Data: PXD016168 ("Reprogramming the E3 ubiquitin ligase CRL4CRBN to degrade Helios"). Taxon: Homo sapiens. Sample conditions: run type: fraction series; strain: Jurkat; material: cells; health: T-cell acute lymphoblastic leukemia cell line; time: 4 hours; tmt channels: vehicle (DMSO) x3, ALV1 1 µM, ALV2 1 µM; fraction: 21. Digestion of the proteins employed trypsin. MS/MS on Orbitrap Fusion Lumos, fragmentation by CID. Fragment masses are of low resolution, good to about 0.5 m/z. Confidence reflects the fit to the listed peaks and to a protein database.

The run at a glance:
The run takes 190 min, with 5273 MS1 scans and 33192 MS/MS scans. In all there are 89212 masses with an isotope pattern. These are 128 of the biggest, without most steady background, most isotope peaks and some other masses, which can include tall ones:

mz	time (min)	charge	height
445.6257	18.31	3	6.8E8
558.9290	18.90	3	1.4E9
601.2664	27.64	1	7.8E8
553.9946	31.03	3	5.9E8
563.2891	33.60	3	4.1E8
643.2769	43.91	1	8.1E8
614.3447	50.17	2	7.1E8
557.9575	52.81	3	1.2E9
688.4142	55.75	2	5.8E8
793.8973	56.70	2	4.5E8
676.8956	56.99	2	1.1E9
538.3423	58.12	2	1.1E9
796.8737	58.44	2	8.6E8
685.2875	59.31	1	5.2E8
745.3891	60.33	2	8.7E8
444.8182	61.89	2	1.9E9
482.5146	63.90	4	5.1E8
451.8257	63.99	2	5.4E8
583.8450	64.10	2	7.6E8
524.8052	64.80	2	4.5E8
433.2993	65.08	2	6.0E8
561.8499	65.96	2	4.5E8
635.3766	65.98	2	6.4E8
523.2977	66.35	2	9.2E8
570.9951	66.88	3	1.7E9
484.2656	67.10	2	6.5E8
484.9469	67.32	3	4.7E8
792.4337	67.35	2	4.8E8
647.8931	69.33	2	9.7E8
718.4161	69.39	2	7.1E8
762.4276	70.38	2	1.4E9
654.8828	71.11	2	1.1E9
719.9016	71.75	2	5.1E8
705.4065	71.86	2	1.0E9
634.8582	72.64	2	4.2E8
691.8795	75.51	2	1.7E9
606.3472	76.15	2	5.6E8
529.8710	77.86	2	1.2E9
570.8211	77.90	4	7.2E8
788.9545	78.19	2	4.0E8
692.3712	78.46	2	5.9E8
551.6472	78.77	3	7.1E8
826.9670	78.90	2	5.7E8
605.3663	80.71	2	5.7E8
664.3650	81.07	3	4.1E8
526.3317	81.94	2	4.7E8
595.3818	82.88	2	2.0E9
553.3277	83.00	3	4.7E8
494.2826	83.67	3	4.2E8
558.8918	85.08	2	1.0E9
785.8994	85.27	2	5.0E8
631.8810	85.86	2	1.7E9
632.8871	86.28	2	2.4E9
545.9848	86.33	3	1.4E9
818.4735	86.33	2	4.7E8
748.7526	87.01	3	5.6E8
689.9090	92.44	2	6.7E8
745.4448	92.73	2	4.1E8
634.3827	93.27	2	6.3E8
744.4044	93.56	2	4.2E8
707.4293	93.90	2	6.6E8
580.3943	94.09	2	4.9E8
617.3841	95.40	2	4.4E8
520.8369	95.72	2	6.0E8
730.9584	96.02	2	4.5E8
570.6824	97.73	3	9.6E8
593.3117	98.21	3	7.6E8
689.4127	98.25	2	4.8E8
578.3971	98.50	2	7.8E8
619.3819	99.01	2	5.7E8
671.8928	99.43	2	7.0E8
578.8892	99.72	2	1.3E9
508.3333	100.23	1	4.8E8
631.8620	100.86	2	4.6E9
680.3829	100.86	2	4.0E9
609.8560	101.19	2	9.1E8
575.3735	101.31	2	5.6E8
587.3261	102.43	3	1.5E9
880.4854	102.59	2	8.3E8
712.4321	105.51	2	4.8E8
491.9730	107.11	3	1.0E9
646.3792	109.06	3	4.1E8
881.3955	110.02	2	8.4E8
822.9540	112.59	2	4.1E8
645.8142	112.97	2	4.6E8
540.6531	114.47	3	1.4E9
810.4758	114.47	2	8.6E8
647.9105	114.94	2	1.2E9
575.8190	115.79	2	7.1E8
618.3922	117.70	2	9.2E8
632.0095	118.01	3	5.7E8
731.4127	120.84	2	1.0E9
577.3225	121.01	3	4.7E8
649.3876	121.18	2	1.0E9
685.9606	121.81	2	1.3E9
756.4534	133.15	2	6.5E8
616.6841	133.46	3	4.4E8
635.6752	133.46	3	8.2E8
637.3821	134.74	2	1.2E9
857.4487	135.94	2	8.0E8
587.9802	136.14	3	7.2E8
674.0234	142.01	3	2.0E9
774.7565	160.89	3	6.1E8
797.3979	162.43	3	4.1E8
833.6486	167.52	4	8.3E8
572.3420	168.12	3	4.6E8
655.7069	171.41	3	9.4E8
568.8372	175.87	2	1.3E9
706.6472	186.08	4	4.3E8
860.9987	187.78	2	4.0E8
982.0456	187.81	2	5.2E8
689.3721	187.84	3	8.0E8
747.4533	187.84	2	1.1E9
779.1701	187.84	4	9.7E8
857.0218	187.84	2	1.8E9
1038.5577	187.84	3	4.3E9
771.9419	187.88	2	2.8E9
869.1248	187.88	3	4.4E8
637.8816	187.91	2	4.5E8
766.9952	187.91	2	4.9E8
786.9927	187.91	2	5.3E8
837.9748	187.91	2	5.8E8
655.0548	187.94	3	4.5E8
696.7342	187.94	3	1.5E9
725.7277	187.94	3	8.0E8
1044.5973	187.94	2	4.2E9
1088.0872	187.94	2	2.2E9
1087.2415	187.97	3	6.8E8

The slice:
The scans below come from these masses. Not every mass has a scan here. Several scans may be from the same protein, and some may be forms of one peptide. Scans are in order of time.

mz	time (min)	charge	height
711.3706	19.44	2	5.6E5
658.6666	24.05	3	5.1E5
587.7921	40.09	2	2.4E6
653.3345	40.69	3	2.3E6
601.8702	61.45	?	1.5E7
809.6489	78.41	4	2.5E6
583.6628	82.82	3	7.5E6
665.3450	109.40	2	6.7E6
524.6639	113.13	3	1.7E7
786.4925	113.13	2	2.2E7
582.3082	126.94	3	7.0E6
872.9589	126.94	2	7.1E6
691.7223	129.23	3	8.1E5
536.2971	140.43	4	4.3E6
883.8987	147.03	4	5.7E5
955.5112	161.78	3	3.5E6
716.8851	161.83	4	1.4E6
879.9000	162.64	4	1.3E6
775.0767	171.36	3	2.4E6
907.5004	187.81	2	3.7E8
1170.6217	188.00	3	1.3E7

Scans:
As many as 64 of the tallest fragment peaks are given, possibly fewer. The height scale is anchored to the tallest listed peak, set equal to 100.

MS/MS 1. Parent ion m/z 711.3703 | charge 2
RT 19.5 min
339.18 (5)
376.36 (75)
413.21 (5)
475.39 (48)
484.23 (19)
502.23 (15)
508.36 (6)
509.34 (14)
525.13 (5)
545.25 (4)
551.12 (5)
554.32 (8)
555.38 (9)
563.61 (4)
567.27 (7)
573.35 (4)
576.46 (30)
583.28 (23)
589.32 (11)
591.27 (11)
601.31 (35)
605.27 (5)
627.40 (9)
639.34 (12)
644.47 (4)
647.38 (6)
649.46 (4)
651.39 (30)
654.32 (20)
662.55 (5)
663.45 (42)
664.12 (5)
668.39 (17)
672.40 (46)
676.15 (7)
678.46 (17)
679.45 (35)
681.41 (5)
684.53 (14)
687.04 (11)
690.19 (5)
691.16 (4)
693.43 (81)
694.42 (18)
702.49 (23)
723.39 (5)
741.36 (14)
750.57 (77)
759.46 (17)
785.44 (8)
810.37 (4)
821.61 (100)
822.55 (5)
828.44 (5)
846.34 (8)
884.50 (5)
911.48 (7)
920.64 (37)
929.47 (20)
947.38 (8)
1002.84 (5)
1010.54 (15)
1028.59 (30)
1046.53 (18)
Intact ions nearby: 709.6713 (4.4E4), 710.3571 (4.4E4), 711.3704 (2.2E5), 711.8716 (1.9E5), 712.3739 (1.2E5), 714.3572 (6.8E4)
Leading candidate: EDEGAVASSTVK[TMT6plex] (0.99)
Fragment matches:
m/z 821.61: y6
m/z 750.57: y5
m/z 376.36: y1
m/z 475.39: y2
m/z 672.40: b7
m/z 663.45: y4
m/z 920.64: y7
m/z 601.31: b6
m/z 576.46: y3
m/z 1028.59: b11-H2O
m/z 583.28: b6-H2O
m/z 702.49: precursor-H2O++
m/z 654.32: b7-H2O
m/z 929.47: b10-H2O
m/z 484.23: b5-H2O
m/z 1046.53: b11
m/z 759.46: b8
m/z 502.23: b5
m/z 741.36: b8-H2O
m/z 589.32: y10++
m/z 846.34: b9
m/z 947.38: b10
m/z 822.55: y6 13C
m/z 828.44: b9-H2O
m/z 413.21: b4-H2O
m/z 573.35: a6

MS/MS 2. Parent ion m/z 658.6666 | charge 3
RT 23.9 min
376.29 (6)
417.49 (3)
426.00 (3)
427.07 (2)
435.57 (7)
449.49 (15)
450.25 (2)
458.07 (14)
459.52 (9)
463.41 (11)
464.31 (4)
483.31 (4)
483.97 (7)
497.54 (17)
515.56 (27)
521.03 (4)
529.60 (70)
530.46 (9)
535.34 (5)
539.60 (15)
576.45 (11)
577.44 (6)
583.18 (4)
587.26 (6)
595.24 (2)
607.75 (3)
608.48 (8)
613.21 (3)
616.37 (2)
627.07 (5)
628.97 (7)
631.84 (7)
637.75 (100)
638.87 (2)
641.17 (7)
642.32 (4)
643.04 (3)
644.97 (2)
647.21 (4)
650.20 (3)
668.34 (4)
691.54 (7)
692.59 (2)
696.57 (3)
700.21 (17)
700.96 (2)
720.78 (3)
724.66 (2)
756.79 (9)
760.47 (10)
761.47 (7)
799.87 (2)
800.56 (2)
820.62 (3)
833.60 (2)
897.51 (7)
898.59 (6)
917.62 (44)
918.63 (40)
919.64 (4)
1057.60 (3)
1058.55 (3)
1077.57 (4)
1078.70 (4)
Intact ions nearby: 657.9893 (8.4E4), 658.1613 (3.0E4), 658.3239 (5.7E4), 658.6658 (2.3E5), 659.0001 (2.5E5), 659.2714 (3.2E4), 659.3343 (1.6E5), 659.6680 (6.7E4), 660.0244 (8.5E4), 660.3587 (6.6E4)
Leading candidate: [TMT6plex]-M[Oxidation]SAPQHC[Carbamidomethyl]PEDISK[TMT6plex] (0.99)
Fragment matches:
m/z 529.60: b7++
m/z 917.62: y6
m/z 700.21: b10++
m/z 449.49: b6++
m/z 539.60: y7++
m/z 463.41: y2
m/z 576.45: y3
m/z 760.47: b5
m/z 756.79: b11++
m/z 459.52: y6++
m/z 691.54: y4
m/z 897.51: b6
m/z 376.29: y1
m/z 535.34: b3
m/z 1077.57: y7
m/z 1057.60: b7
m/z 820.62: y5
m/z 692.59: y4 13C

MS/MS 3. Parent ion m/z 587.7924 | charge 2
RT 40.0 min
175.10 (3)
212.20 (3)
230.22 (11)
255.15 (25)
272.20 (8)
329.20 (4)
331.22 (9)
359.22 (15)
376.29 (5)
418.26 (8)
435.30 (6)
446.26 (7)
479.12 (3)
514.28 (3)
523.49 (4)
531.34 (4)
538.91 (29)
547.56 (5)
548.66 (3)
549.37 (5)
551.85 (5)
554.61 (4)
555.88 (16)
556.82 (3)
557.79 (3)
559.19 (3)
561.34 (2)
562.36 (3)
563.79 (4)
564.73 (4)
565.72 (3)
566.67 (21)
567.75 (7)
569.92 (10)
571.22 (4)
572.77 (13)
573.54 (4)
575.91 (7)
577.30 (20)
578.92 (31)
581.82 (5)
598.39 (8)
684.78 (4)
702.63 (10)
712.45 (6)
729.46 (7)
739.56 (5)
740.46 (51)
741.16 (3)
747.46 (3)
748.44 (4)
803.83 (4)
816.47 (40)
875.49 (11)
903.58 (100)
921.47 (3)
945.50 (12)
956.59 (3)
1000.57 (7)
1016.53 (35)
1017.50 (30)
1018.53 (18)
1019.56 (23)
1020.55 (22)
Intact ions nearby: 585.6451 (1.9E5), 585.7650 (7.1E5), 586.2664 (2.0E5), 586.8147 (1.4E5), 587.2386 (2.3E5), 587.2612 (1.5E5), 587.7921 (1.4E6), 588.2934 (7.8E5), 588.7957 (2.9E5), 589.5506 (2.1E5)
Leading candidate: [TMT6plex]-ESMYYPR (0.99)
Fragment matches:
m/z 903.58: b5
m/z 740.46: b4
m/z 816.47: y6
m/z 578.92: precursor-H2O++
m/z 255.15: y2-NH3
m/z 577.30: b3
m/z 359.22: b1
m/z 875.49: a5
m/z 331.22: a1
m/z 272.20: y2
m/z 598.39: y4
m/z 446.26: b2
m/z 729.46: y5
m/z 1000.57: b6
m/z 435.30: y3
m/z 549.37: a3
m/z 175.10: y1

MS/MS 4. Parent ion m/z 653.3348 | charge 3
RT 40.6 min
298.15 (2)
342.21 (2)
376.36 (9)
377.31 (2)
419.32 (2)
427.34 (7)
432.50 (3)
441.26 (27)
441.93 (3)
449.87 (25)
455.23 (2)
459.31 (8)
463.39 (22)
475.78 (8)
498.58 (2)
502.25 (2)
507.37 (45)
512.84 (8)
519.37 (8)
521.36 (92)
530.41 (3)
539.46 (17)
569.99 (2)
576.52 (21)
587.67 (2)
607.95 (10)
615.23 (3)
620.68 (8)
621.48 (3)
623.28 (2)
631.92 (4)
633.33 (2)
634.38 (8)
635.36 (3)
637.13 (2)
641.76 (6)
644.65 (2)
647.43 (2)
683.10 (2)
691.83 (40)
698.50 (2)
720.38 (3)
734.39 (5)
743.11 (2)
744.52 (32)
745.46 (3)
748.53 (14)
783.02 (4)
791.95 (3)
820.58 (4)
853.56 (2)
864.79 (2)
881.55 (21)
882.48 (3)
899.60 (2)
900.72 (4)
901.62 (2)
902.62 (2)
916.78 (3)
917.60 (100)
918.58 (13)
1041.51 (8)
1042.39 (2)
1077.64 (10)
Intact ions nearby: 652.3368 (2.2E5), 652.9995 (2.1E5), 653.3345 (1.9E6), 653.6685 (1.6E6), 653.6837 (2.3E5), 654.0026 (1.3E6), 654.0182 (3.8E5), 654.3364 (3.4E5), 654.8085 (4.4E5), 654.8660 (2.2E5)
Against scan 2, the neutral mass is about 16.00 Da lighter. Shared peaks include scan 2's y1, y2, y3, y5, y6, y6++, y7 and y7++. Shifted by that mass, divided by the ion's charge: that scan's b3 to 519.37, b5 to 744.52, b6 to 881.55, b6++ to 441.26, b7 to 1041.51.
Leading candidate: [TMT6plex]-MSAPQHC[Carbamidomethyl]PEDISK[TMT6plex] (0.99)
Fragment matches:
m/z 917.60: y6
m/z 521.36: b7++
m/z 691.83: b10++
m/z 744.52: b5
m/z 441.26: b6++
m/z 463.39: y2
m/z 881.55: b6
m/z 576.52: y3
m/z 539.46: y7++
m/z 748.53: b11++
m/z 918.58: y6 13C
m/z 607.95: y8++
m/z 1077.64: y7
m/z 376.36: y1
m/z 634.38: b9++
m/z 519.37: b3
m/z 1041.51: b7
m/z 459.31: y6++
m/z 820.58: y5
m/z 745.46: b5 13C
m/z 791.95: b12++
m/z 720.38: y10++
m/z 882.48: b6 13C
m/z 1042.39: b7 13C
m/z 899.60: y6-H2O
m/z 377.31: y1 13C

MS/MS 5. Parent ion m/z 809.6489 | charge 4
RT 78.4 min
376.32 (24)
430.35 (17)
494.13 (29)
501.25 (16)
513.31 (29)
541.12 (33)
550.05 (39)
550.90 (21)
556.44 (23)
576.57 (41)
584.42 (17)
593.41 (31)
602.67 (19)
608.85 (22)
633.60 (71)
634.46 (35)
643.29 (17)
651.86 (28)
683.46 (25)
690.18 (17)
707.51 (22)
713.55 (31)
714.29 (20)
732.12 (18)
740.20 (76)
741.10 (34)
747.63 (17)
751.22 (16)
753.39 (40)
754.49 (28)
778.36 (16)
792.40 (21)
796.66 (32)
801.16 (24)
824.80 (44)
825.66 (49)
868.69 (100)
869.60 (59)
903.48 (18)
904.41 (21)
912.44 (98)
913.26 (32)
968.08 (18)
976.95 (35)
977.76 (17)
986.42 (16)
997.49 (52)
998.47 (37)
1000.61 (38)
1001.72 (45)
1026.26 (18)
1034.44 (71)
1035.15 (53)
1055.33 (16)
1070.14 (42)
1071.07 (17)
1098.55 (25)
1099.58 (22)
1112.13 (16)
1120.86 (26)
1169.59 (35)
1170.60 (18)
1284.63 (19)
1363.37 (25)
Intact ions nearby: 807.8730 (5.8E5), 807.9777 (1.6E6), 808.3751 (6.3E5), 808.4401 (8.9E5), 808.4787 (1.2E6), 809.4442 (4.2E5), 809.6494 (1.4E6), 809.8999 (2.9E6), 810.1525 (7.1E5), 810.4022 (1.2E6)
Leading candidate: [TMT6plex]-TVYC[Carbamidomethyl]DETADESSGINVHQPTAFAHK[TMT6plex] (0.99)
Fragment matches:
m/z 868.69: y14++
m/z 912.44: y15++
m/z 633.60: y9++
m/z 1034.44: y17++
m/z 997.49: b6
m/z 824.80: y13++
m/z 753.39: b4
m/z 1000.61: y7
m/z 998.47: b6 13C
m/z 976.95: y16++ or b16-H2O++
m/z 1169.59: b8
m/z 796.66: y12++
m/z 593.41: b3
m/z 713.55: y18+++ or y4-H2O
m/z 513.31: y2
m/z 1098.55: b7
m/z 376.32: y1
m/z 707.51: b10++ or y18-H2O+++
m/z 1099.58: b7 13C
m/z 1284.63: b9
m/z 903.48: y6
m/z 1170.60: b8 13C
m/z 430.35: b2
m/z 584.42: y3

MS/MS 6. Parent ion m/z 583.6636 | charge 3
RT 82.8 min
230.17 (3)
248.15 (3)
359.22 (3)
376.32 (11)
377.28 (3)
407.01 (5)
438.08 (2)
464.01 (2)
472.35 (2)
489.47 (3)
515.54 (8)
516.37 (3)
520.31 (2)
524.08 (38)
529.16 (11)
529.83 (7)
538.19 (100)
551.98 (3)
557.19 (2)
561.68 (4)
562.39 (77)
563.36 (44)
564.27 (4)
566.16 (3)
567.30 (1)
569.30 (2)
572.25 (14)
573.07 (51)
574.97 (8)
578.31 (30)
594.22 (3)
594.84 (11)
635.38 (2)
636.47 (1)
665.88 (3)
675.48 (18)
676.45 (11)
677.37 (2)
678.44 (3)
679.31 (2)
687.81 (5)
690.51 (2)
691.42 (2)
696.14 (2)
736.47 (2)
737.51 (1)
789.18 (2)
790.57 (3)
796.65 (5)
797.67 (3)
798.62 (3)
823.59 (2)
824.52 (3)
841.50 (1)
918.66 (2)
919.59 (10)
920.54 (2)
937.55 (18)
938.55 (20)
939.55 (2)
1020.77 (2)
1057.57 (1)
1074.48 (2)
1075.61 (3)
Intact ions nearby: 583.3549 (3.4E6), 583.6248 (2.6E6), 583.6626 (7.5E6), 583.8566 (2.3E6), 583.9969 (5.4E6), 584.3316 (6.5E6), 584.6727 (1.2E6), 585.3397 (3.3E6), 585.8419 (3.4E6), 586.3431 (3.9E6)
Leading candidate: [TMT6plex]-EIYTSNHIWK[TMT6plex] (0.99)
Fragment matches:
m/z 538.19: b7++
m/z 562.39: y2
m/z 937.55: b6
m/z 675.48: y3
m/z 529.16: b7-H2O++ or b7-NH3++
m/z 376.32: y1
m/z 919.59: b6-H2O
m/z 407.01: y4++
m/z 678.44: b9-H2O++
m/z 377.28: y1 13C
m/z 359.22: b1
m/z 635.38: b3

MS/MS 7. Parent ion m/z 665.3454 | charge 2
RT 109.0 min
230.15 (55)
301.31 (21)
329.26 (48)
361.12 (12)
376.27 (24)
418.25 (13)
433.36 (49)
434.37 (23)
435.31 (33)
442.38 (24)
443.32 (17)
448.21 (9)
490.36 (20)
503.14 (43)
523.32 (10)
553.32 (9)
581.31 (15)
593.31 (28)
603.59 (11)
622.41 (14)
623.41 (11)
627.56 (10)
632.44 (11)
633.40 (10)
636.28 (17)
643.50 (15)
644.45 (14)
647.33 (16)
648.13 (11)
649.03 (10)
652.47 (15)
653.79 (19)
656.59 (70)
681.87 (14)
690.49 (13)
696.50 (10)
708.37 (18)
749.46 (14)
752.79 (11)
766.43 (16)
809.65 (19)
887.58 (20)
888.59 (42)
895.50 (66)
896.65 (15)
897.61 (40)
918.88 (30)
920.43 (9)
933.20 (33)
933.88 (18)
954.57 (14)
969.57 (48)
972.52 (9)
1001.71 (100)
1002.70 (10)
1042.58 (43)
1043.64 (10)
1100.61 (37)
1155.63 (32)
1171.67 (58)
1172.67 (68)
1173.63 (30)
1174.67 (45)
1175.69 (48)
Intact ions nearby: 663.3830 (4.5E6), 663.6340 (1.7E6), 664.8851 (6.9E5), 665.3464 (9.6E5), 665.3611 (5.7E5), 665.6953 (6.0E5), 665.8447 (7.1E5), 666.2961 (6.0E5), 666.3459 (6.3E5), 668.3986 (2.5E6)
Leading candidate: [TMT6plex]-MGYANEFLR (0.99)
Fragment matches:
m/z 656.59: precursor-H2O++
m/z 895.50: b6
m/z 969.57: y8
m/z 1042.58: b7
m/z 435.31: y3
m/z 1155.63: b8
m/z 766.43: b5
m/z 896.65: b6 13C
m/z 581.31: b3
m/z 652.47: b4
m/z 749.46: y6
m/z 418.25: b2
m/z 1043.64: b7 13C
m/z 553.32: a3

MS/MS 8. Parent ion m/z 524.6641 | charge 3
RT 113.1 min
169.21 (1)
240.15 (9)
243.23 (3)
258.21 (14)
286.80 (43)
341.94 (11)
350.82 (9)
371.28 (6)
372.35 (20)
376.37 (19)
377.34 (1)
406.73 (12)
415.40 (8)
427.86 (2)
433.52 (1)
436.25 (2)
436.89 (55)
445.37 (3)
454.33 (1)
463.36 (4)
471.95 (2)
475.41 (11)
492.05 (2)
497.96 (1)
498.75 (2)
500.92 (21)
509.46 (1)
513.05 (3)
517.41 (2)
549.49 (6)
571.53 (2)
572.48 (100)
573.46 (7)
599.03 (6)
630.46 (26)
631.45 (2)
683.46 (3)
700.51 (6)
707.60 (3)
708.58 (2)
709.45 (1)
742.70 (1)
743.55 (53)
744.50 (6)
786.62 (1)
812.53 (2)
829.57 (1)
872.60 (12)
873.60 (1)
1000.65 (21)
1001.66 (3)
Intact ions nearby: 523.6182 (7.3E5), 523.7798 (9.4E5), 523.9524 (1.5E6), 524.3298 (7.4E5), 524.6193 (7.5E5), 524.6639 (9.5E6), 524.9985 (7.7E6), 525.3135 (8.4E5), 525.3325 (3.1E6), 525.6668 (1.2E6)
Leading candidate: [TMT6plex]-SSLLIEQPVK[TMT6plex] (0.99)
Fragment matches:
m/z 572.48: y3
m/z 436.89: b6++
m/z 743.55: b5
m/z 286.80: y3++
m/z 630.46: b4
m/z 1000.65: b7
m/z 500.92: b7++
m/z 372.35: b5++
m/z 376.37: y1
m/z 406.73: y5-NH3++ or y5-H2O++
m/z 872.60: b6
m/z 475.41: y2
m/z 350.82: y4++
m/z 415.40: y5++
m/z 573.46: y3 13C
m/z 700.51: y4
m/z 549.49: b8++
m/z 744.50: b5 13C
m/z 599.03: b9++
m/z 1001.66: b7 13C
m/z 683.46: y4-NH3
m/z 471.95: y6++
m/z 517.41: b3
m/z 631.45: b4 13C
m/z 377.34: y1 13C
m/z 829.57: y5
m/z 873.60: b6 13C

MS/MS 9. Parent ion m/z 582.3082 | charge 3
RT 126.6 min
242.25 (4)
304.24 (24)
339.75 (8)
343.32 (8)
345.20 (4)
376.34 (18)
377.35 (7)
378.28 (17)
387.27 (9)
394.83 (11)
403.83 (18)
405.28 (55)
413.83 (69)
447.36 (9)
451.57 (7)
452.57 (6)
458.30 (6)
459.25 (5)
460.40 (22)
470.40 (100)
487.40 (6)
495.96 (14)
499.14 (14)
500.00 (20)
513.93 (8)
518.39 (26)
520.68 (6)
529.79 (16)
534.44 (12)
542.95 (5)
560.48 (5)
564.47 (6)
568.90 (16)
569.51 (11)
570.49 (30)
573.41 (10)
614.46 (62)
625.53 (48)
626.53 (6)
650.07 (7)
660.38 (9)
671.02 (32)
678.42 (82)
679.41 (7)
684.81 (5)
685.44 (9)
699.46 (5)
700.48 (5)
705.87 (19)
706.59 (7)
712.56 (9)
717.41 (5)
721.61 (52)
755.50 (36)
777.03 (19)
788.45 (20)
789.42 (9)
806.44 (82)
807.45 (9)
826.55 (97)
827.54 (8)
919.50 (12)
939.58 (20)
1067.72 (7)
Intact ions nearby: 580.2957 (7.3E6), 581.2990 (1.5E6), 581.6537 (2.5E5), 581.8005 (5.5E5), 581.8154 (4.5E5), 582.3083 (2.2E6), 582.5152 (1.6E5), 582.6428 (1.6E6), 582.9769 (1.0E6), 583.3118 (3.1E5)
Leading candidate: [TMT6plex]-LPEGEALQC[Carbamidomethyl]LTER (0.99)
Fragment matches:
m/z 470.40: b7++
m/z 826.55: b6
m/z 678.42: y5
m/z 806.44: y6
m/z 413.83: b6++
m/z 614.46: b9++
m/z 405.28: y3
m/z 721.61: b11++
m/z 755.50: b5
m/z 671.02: b10++
m/z 518.39: y4
m/z 304.24: y2
m/z 460.40: y7++
m/z 788.45: y6-H2O
m/z 939.58: b7
m/z 777.03: b12-H2O++
m/z 403.83: y6++
m/z 495.96: y8++
m/z 534.44: b8++
m/z 919.50: y7
m/z 394.83: y6-H2O++
m/z 569.51: b3
m/z 712.56: b11-H2O++
m/z 807.45: y6 13C
m/z 660.38: y5-H2O
m/z 387.27: y3-H2O
m/z 789.42: y6-H2O 13C
m/z 827.54: b6 13C
m/z 343.32: b1
m/z 339.75: y5++
m/z 1067.72: b8
m/z 679.41: y5 13C
m/z 560.48: y9++

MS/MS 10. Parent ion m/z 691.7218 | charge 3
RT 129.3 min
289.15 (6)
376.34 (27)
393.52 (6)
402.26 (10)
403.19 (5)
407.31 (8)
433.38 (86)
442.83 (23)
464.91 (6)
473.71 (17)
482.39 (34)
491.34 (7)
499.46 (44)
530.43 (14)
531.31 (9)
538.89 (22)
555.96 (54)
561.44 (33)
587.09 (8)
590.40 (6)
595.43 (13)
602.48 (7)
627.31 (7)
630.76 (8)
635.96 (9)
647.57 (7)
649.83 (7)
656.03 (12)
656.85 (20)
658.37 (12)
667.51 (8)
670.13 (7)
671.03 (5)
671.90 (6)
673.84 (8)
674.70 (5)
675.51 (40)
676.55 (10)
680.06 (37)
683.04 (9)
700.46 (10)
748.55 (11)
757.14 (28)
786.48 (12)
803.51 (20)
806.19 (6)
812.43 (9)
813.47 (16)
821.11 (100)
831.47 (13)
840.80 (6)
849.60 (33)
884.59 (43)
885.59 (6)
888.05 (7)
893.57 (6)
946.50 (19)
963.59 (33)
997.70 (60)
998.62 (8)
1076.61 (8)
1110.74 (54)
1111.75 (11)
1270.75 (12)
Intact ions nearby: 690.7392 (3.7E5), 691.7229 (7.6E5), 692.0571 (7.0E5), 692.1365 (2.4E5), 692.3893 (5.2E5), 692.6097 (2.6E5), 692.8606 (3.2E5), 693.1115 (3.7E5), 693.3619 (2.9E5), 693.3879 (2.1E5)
Leading candidate: [TMT6plex]-Q[Deamidated]LNNLALLC[Carbamidomethyl]QNQGK[TMT6plex] (0.40); else [TMT6plex]-QLNN[Deamidated]LALLC[Carbamidomethyl]QNQGK[TMT6plex] (0.30); else [TMT6plex]-QLN[Deamidated]NLALLC[Carbamidomethyl]QNQGK[TMT6plex] (0.25)
The doubt is over which residue is modified.
Fragment matches for the first candidate:
m/z 821.11: b12++
m/z 433.38: y2
m/z 997.70: b7
m/z 555.96: b8++
m/z 1110.74: b8
m/z 499.46: b7++
m/z 884.59: b6
m/z 675.51: y4
m/z 482.39: y6++
m/z 561.44: y3
m/z 963.59: y6
m/z 849.60: b13++
m/z 757.14: b11++
m/z 376.34: y1
m/z 442.83: b6++
m/z 538.89: y7++
m/z 803.51: y5
m/z 946.50: y6-NH3
m/z 813.47: b5
m/z 595.43: y8++
m/z 1270.75: b9
m/z 786.48: y5-NH3
m/z 658.37: y4-NH3
m/z 1111.75: b8 13C
m/z 700.46: b4
m/z 402.26: y5++
m/z 676.55: y4 13C
m/z 635.96: b9++
m/z 998.62: b7 13C
m/z 407.31: b5++
m/z 630.76: y9++
m/z 1076.61: y7
m/z 885.59: b6 13C

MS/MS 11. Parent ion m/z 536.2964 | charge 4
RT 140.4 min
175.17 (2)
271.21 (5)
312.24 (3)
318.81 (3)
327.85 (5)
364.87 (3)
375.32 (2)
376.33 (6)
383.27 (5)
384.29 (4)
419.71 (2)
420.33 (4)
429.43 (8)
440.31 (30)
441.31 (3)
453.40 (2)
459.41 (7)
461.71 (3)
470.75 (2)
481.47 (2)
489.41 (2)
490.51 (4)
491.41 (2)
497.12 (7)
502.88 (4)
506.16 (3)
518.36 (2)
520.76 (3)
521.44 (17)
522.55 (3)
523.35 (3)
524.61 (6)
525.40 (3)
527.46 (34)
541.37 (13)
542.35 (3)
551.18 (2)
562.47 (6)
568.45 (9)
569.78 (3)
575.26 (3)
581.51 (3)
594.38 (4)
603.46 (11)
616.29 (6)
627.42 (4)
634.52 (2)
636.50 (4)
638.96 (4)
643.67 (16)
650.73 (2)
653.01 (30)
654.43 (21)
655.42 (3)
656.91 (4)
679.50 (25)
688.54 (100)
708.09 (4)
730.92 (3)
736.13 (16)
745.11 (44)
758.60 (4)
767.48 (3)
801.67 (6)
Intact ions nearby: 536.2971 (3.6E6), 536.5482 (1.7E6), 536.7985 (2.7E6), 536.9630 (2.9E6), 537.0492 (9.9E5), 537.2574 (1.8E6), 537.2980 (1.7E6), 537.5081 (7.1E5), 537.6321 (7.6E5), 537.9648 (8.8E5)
Leading candidate: [TMT6plex]-IFHTEFGSGVAILTGAHR (0.99)
Fragment matches:
m/z 688.54: b11++
m/z 745.11: b12++
m/z 653.01: b10++
m/z 440.31: y4
m/z 679.50: b11-H2O++
m/z 654.43: y6
m/z 643.67: y13++
m/z 736.13: b12-H2O++
m/z 541.37: y5
m/z 603.46: b9++
m/z 383.27: y3
m/z 627.42: b3
m/z 490.51: b2
m/z 542.35: y5 13C
m/z 767.48: y7
m/z 441.31: y4 13C
m/z 655.42: y6 13C
m/z 312.24: y2
m/z 175.17: y1

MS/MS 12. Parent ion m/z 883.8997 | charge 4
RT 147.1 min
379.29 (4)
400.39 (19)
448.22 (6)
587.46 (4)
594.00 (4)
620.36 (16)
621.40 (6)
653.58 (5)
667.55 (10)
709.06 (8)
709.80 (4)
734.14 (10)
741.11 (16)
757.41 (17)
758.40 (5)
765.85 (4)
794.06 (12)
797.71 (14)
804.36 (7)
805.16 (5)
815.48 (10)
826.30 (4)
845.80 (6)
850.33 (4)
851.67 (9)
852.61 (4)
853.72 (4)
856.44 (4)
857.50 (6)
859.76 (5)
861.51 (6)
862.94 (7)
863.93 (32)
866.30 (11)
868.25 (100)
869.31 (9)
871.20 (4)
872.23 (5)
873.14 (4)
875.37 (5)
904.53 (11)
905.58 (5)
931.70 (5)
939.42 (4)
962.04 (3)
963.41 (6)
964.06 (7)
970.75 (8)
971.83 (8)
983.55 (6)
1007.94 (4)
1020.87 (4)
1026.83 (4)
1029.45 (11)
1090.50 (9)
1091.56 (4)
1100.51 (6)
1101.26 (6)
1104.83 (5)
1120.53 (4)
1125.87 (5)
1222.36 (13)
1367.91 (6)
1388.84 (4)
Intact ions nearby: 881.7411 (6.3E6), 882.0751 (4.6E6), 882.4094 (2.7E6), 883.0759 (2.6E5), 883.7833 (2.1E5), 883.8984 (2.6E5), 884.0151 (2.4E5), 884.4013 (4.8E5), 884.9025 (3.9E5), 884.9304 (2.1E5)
Leading candidate: [TMT6plex]-K[TMT6plex]PDINC[Carbamidomethyl]FM[Oxidation]IGC[Carbamidomethyl]DNC[Carbamidomethyl]NEWFHGDC[Carbamidomethyl]IR (0.99)
Fragment matches:
m/z 400.39: b3++
m/z 757.41: y6
m/z 620.36: y5
m/z 741.11: b8++
m/z 797.71: b9++
m/z 1222.36: b16++
m/z 904.53: y7
m/z 1029.45: b21+++
m/z 734.14: y17+++
m/z 1090.50: y8
m/z 804.36: y12++
m/z 448.22: y3
m/z 621.40: y5 13C
m/z 905.58: y7 13C
m/z 758.40: y6 13C
m/z 1091.56: y8 13C
m/z 1388.84: b18++
m/z 594.00: b6++
m/z 587.46: b1
m/z 379.29: y6++

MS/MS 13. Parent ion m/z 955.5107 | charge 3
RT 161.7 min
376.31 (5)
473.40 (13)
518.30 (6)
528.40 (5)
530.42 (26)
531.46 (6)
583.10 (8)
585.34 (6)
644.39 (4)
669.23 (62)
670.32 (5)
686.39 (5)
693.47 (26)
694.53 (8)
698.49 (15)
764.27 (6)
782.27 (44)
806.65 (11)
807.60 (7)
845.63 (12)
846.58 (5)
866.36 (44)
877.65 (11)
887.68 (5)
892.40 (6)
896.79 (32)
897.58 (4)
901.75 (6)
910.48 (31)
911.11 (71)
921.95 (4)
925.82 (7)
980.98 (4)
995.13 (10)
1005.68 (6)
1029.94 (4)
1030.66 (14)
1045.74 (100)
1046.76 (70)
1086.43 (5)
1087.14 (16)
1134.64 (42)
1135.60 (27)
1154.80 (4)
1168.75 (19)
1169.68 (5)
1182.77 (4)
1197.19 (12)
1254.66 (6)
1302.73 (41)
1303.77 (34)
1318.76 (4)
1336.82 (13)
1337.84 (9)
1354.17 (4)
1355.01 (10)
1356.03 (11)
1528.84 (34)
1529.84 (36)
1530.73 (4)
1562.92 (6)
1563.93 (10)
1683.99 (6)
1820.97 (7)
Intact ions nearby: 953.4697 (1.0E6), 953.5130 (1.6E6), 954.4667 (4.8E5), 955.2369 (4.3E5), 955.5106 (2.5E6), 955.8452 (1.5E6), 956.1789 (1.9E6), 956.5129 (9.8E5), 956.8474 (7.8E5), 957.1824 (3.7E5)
Leading candidate: [TMT6plex]-GAGLGLFC[Carbamidomethyl]EPAPEPGHPAALYGPK[TMT6plex] (0.99)
Fragment matches:
m/z 1045.74: y8
m/z 1046.76: y8 13C
m/z 669.23: y11++
m/z 866.36: y15++
m/z 782.27: y13++
m/z 1134.64: b9
m/z 1302.73: b11
m/z 1529.84: b13 13C
m/z 1303.77: b11 13C
m/z 1528.84: b13
m/z 910.48: b16++
m/z 1135.60: b9 13C
m/z 693.47: y4
m/z 530.42: y3
m/z 698.49: b6
m/z 1336.82: y11
m/z 473.40: y2
m/z 845.63: b7
m/z 806.65: y5
m/z 877.65: y6
m/z 1337.84: y11 13C
m/z 694.53: y4 13C
m/z 807.60: y5 13C
m/z 1005.68: b8
m/z 1562.92: y13
m/z 531.46: y3 13C
m/z 901.75: b16-H2O++
m/z 585.34: b5
m/z 846.58: b7 13C
m/z 376.31: y1
m/z 528.40: b4
m/z 1182.77: y9
m/z 1318.76: y11-H2O
m/z 1029.94: b19++

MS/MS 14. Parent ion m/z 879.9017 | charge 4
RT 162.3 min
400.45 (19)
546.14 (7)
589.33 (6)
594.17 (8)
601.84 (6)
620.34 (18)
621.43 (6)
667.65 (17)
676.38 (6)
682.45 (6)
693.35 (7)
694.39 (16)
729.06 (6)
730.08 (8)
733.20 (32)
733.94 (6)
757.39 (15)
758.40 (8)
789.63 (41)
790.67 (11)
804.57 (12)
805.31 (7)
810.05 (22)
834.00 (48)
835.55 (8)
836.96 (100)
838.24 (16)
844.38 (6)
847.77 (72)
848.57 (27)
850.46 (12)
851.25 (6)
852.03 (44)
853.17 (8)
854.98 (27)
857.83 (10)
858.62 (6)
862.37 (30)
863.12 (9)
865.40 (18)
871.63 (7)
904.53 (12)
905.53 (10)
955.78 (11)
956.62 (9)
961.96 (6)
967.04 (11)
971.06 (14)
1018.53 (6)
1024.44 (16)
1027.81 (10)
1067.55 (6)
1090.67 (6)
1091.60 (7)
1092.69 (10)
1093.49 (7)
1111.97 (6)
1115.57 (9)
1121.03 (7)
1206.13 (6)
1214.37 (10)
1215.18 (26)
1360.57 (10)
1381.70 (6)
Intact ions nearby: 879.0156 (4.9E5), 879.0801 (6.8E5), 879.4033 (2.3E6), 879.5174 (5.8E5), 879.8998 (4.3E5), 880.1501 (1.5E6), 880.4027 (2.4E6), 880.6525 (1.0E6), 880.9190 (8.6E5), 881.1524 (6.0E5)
Compared with scan 12, this peptide measures about 15.99 Da lighter. The peaks in common include scan 12's b3++, b6++, y5, y6, y7, y8 and y12++. Shifted by that mass, divided by the ion's charge: that scan's b8++ to 733.20, b9++ to 789.63, b16++ to 1214.37.
Leading candidate: [TMT6plex]-K[TMT6plex]PDINC[Carbamidomethyl]FMIGC[Carbamidomethyl]DNC[Carbamidomethyl]NEWFHGDC[Carbamidomethyl]IR (0.90)
Fragment matches:
m/z 789.63: b9++
m/z 733.20: b8++
m/z 400.45: b3++
m/z 620.34: y5
m/z 667.65: b7++ or y10++
m/z 757.39: y6
m/z 904.53: y7
m/z 804.57: y12++
m/z 955.78: b12++
m/z 1092.69: y17++ or b14++
m/z 1214.37: b16++
m/z 594.17: b6++
m/z 758.40: y6 13C
m/z 1090.67: y8
m/z 621.43: y5 13C

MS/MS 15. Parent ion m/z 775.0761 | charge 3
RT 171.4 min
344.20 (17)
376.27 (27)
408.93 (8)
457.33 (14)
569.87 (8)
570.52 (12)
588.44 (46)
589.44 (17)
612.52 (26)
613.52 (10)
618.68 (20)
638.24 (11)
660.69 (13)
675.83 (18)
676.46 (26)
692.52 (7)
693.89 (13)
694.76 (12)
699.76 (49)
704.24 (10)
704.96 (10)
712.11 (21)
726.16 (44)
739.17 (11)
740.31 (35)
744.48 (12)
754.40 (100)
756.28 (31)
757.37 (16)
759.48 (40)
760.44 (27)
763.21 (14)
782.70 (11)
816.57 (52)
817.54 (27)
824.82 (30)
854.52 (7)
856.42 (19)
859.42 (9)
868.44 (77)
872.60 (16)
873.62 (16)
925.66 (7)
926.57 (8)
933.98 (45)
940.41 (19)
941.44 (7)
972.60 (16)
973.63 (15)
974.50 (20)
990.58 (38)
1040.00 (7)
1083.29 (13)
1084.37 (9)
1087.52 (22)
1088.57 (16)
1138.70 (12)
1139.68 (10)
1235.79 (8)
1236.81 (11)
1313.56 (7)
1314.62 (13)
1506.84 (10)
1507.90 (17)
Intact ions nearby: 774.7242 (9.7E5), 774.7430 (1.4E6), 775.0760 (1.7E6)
Leading candidate: [TMT6plex]-LTDEQGEGSQ[Deamidated]PFEGLEK[TMT6plex] (0.35); else [TMT6plex]-LTDEQGEGSQPFEGLEK[TMT6plex] with an M+1 precursor (0.30)
Deamidation and a 13C precursor both add about 1 Da.
Fragment matches for the first candidate:
m/z 754.40: y12++
m/z 816.57: b5
m/z 726.16: y11++
m/z 824.82: b13++
m/z 817.54: b5 13C
m/z 376.27: y1
m/z 618.68: y3
m/z 675.83: y4
m/z 1507.90: y12
m/z 408.93: b5++

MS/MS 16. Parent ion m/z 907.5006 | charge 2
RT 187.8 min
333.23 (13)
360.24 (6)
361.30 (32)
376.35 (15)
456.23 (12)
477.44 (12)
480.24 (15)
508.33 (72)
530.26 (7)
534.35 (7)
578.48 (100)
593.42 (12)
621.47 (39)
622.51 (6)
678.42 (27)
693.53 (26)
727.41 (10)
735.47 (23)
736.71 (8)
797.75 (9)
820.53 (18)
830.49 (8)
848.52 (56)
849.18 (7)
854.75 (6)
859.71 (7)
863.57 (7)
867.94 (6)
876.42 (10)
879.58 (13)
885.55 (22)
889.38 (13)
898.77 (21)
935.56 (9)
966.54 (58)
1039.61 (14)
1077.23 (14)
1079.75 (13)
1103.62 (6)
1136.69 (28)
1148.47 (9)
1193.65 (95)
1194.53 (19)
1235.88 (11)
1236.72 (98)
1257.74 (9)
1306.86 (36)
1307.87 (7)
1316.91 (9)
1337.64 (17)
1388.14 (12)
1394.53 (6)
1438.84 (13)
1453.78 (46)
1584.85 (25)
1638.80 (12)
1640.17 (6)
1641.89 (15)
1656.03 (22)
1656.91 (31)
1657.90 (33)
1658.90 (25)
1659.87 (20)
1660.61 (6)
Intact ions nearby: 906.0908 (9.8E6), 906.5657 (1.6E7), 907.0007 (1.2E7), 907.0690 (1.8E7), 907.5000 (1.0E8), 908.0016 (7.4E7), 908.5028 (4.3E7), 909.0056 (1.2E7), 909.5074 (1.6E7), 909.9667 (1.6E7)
Leading candidate: [TMT6plex]-MFIGGLSWDTTK[TMT6plex] (0.99)
Fragment matches:
m/z 578.48: y3
m/z 1236.72: b9
m/z 1193.65: y9
m/z 508.33: b2
m/z 966.54: y6
m/z 848.52: b6
m/z 1453.78: y11
m/z 621.47: b3
m/z 1306.86: y10
m/z 361.30: b1
m/z 1136.69: y8
m/z 678.42: b4
m/z 693.53: y4
m/z 735.47: b5
m/z 898.77: precursor-H2O++
m/z 1194.53: y9 13C
m/z 820.53: a6
m/z 1337.64: b10
m/z 376.35: y1
m/z 480.24: a2
m/z 333.23: a1
m/z 1079.75: y7
m/z 879.58: y5
m/z 1438.84: b11
m/z 477.44: y2
m/z 593.42: a3
m/z 727.41: y11++
m/z 935.56: b7
m/z 830.49: b6-H2O
m/z 1307.87: y10 13C
m/z 1103.62: b8-H2O
m/z 622.51: b3 13C

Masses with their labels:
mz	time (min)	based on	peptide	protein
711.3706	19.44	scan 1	EDEGAVASSTVK[TMT6plex]	CXXC1
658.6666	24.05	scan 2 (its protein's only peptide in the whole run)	[TMT6plex]-M[Oxidation]SAPQHC[Carbamidomethyl]PEDISK[TMT6plex]	FER (or a close relative) (rests on one peptide)
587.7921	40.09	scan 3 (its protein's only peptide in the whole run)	[TMT6plex]-ESMYYPR	GDAP1 (rests on one peptide)
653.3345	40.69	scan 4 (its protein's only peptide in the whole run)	[TMT6plex]-MSAPQHC[Carbamidomethyl]PEDISK[TMT6plex]	FER (or a close relative) (rests on one peptide)
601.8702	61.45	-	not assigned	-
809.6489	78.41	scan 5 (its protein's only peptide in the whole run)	[TMT6plex]-TVYC[Carbamidomethyl]DETADESSGINVHQPTAFAHK[TMT6plex]	ATG2B (rests on one peptide)
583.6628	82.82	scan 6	[TMT6plex]-EIYTSNHIWK[TMT6plex]	ITPR2
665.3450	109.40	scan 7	[TMT6plex]-MGYANEFLR	PHC3
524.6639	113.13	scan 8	[TMT6plex]-SSLLIEQPVK[TMT6plex]	PHC3
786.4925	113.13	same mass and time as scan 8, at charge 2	[TMT6plex]-SSLLIEQPVK[TMT6plex]	PHC3
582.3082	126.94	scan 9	[TMT6plex]-LPEGEALQC[Carbamidomethyl]LTER	KDM5C (or a close relative)
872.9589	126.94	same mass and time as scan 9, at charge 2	[TMT6plex]-LPEGEALQC[Carbamidomethyl]LTER	KDM5C (or a close relative)
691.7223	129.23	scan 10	[TMT6plex]-Q[Deamidated]LNNLALLC[Carbamidomethyl]QNQGK[TMT6plex] (site uncertain)	KLC1 (or a close relative)
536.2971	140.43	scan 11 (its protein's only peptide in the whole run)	[TMT6plex]-IFHTEFGSGVAILTGAHR	VPS16 (rests on one peptide)
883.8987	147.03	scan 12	[TMT6plex]-K[TMT6plex]PDINC[Carbamidomethyl]FM[Oxidation]IGC[Carbamidomethyl]DNC[Carbamidomethyl]NEWFHGDC[Carbamidomethyl]IR	CXXC1
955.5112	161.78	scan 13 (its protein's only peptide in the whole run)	[TMT6plex]-GAGLGLFC[Carbamidomethyl]EPAPEPGHPAALYGPK[TMT6plex]	GFI1 (rests on one peptide)
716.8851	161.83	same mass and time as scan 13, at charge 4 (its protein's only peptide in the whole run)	[TMT6plex]-GAGLGLFC[Carbamidomethyl]EPAPEPGHPAALYGPK[TMT6plex]	GFI1 (rests on one peptide)
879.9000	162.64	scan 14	[TMT6plex]-K[TMT6plex]PDINC[Carbamidomethyl]FMIGC[Carbamidomethyl]DNC[Carbamidomethyl]NEWFHGDC[Carbamidomethyl]IR	CXXC1
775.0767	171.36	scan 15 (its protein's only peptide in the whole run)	[TMT6plex]-LTDEQGEGSQ[Deamidated]PFEGLEK[TMT6plex] (only a guess)	ATG2B, if the peptide is right (rests on one peptide)
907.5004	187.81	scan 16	[TMT6plex]-MFIGGLSWDTTK[TMT6plex]	HNRNPD
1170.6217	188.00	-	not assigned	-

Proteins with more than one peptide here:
- Scans 1, 12 and 14: 2 peptides of CXXC-type zinc finger protein 1 (CXXC1, Q9P0U4). These scans cover residues 33-56 and 256-267 of its 656 residues.
- Scans 7 and 8: 2 peptides of Polyhomeotic-like protein 3 (PHC3, Q8NDX5). These scans cover residues 723-732 and 791-799 of its 983 residues.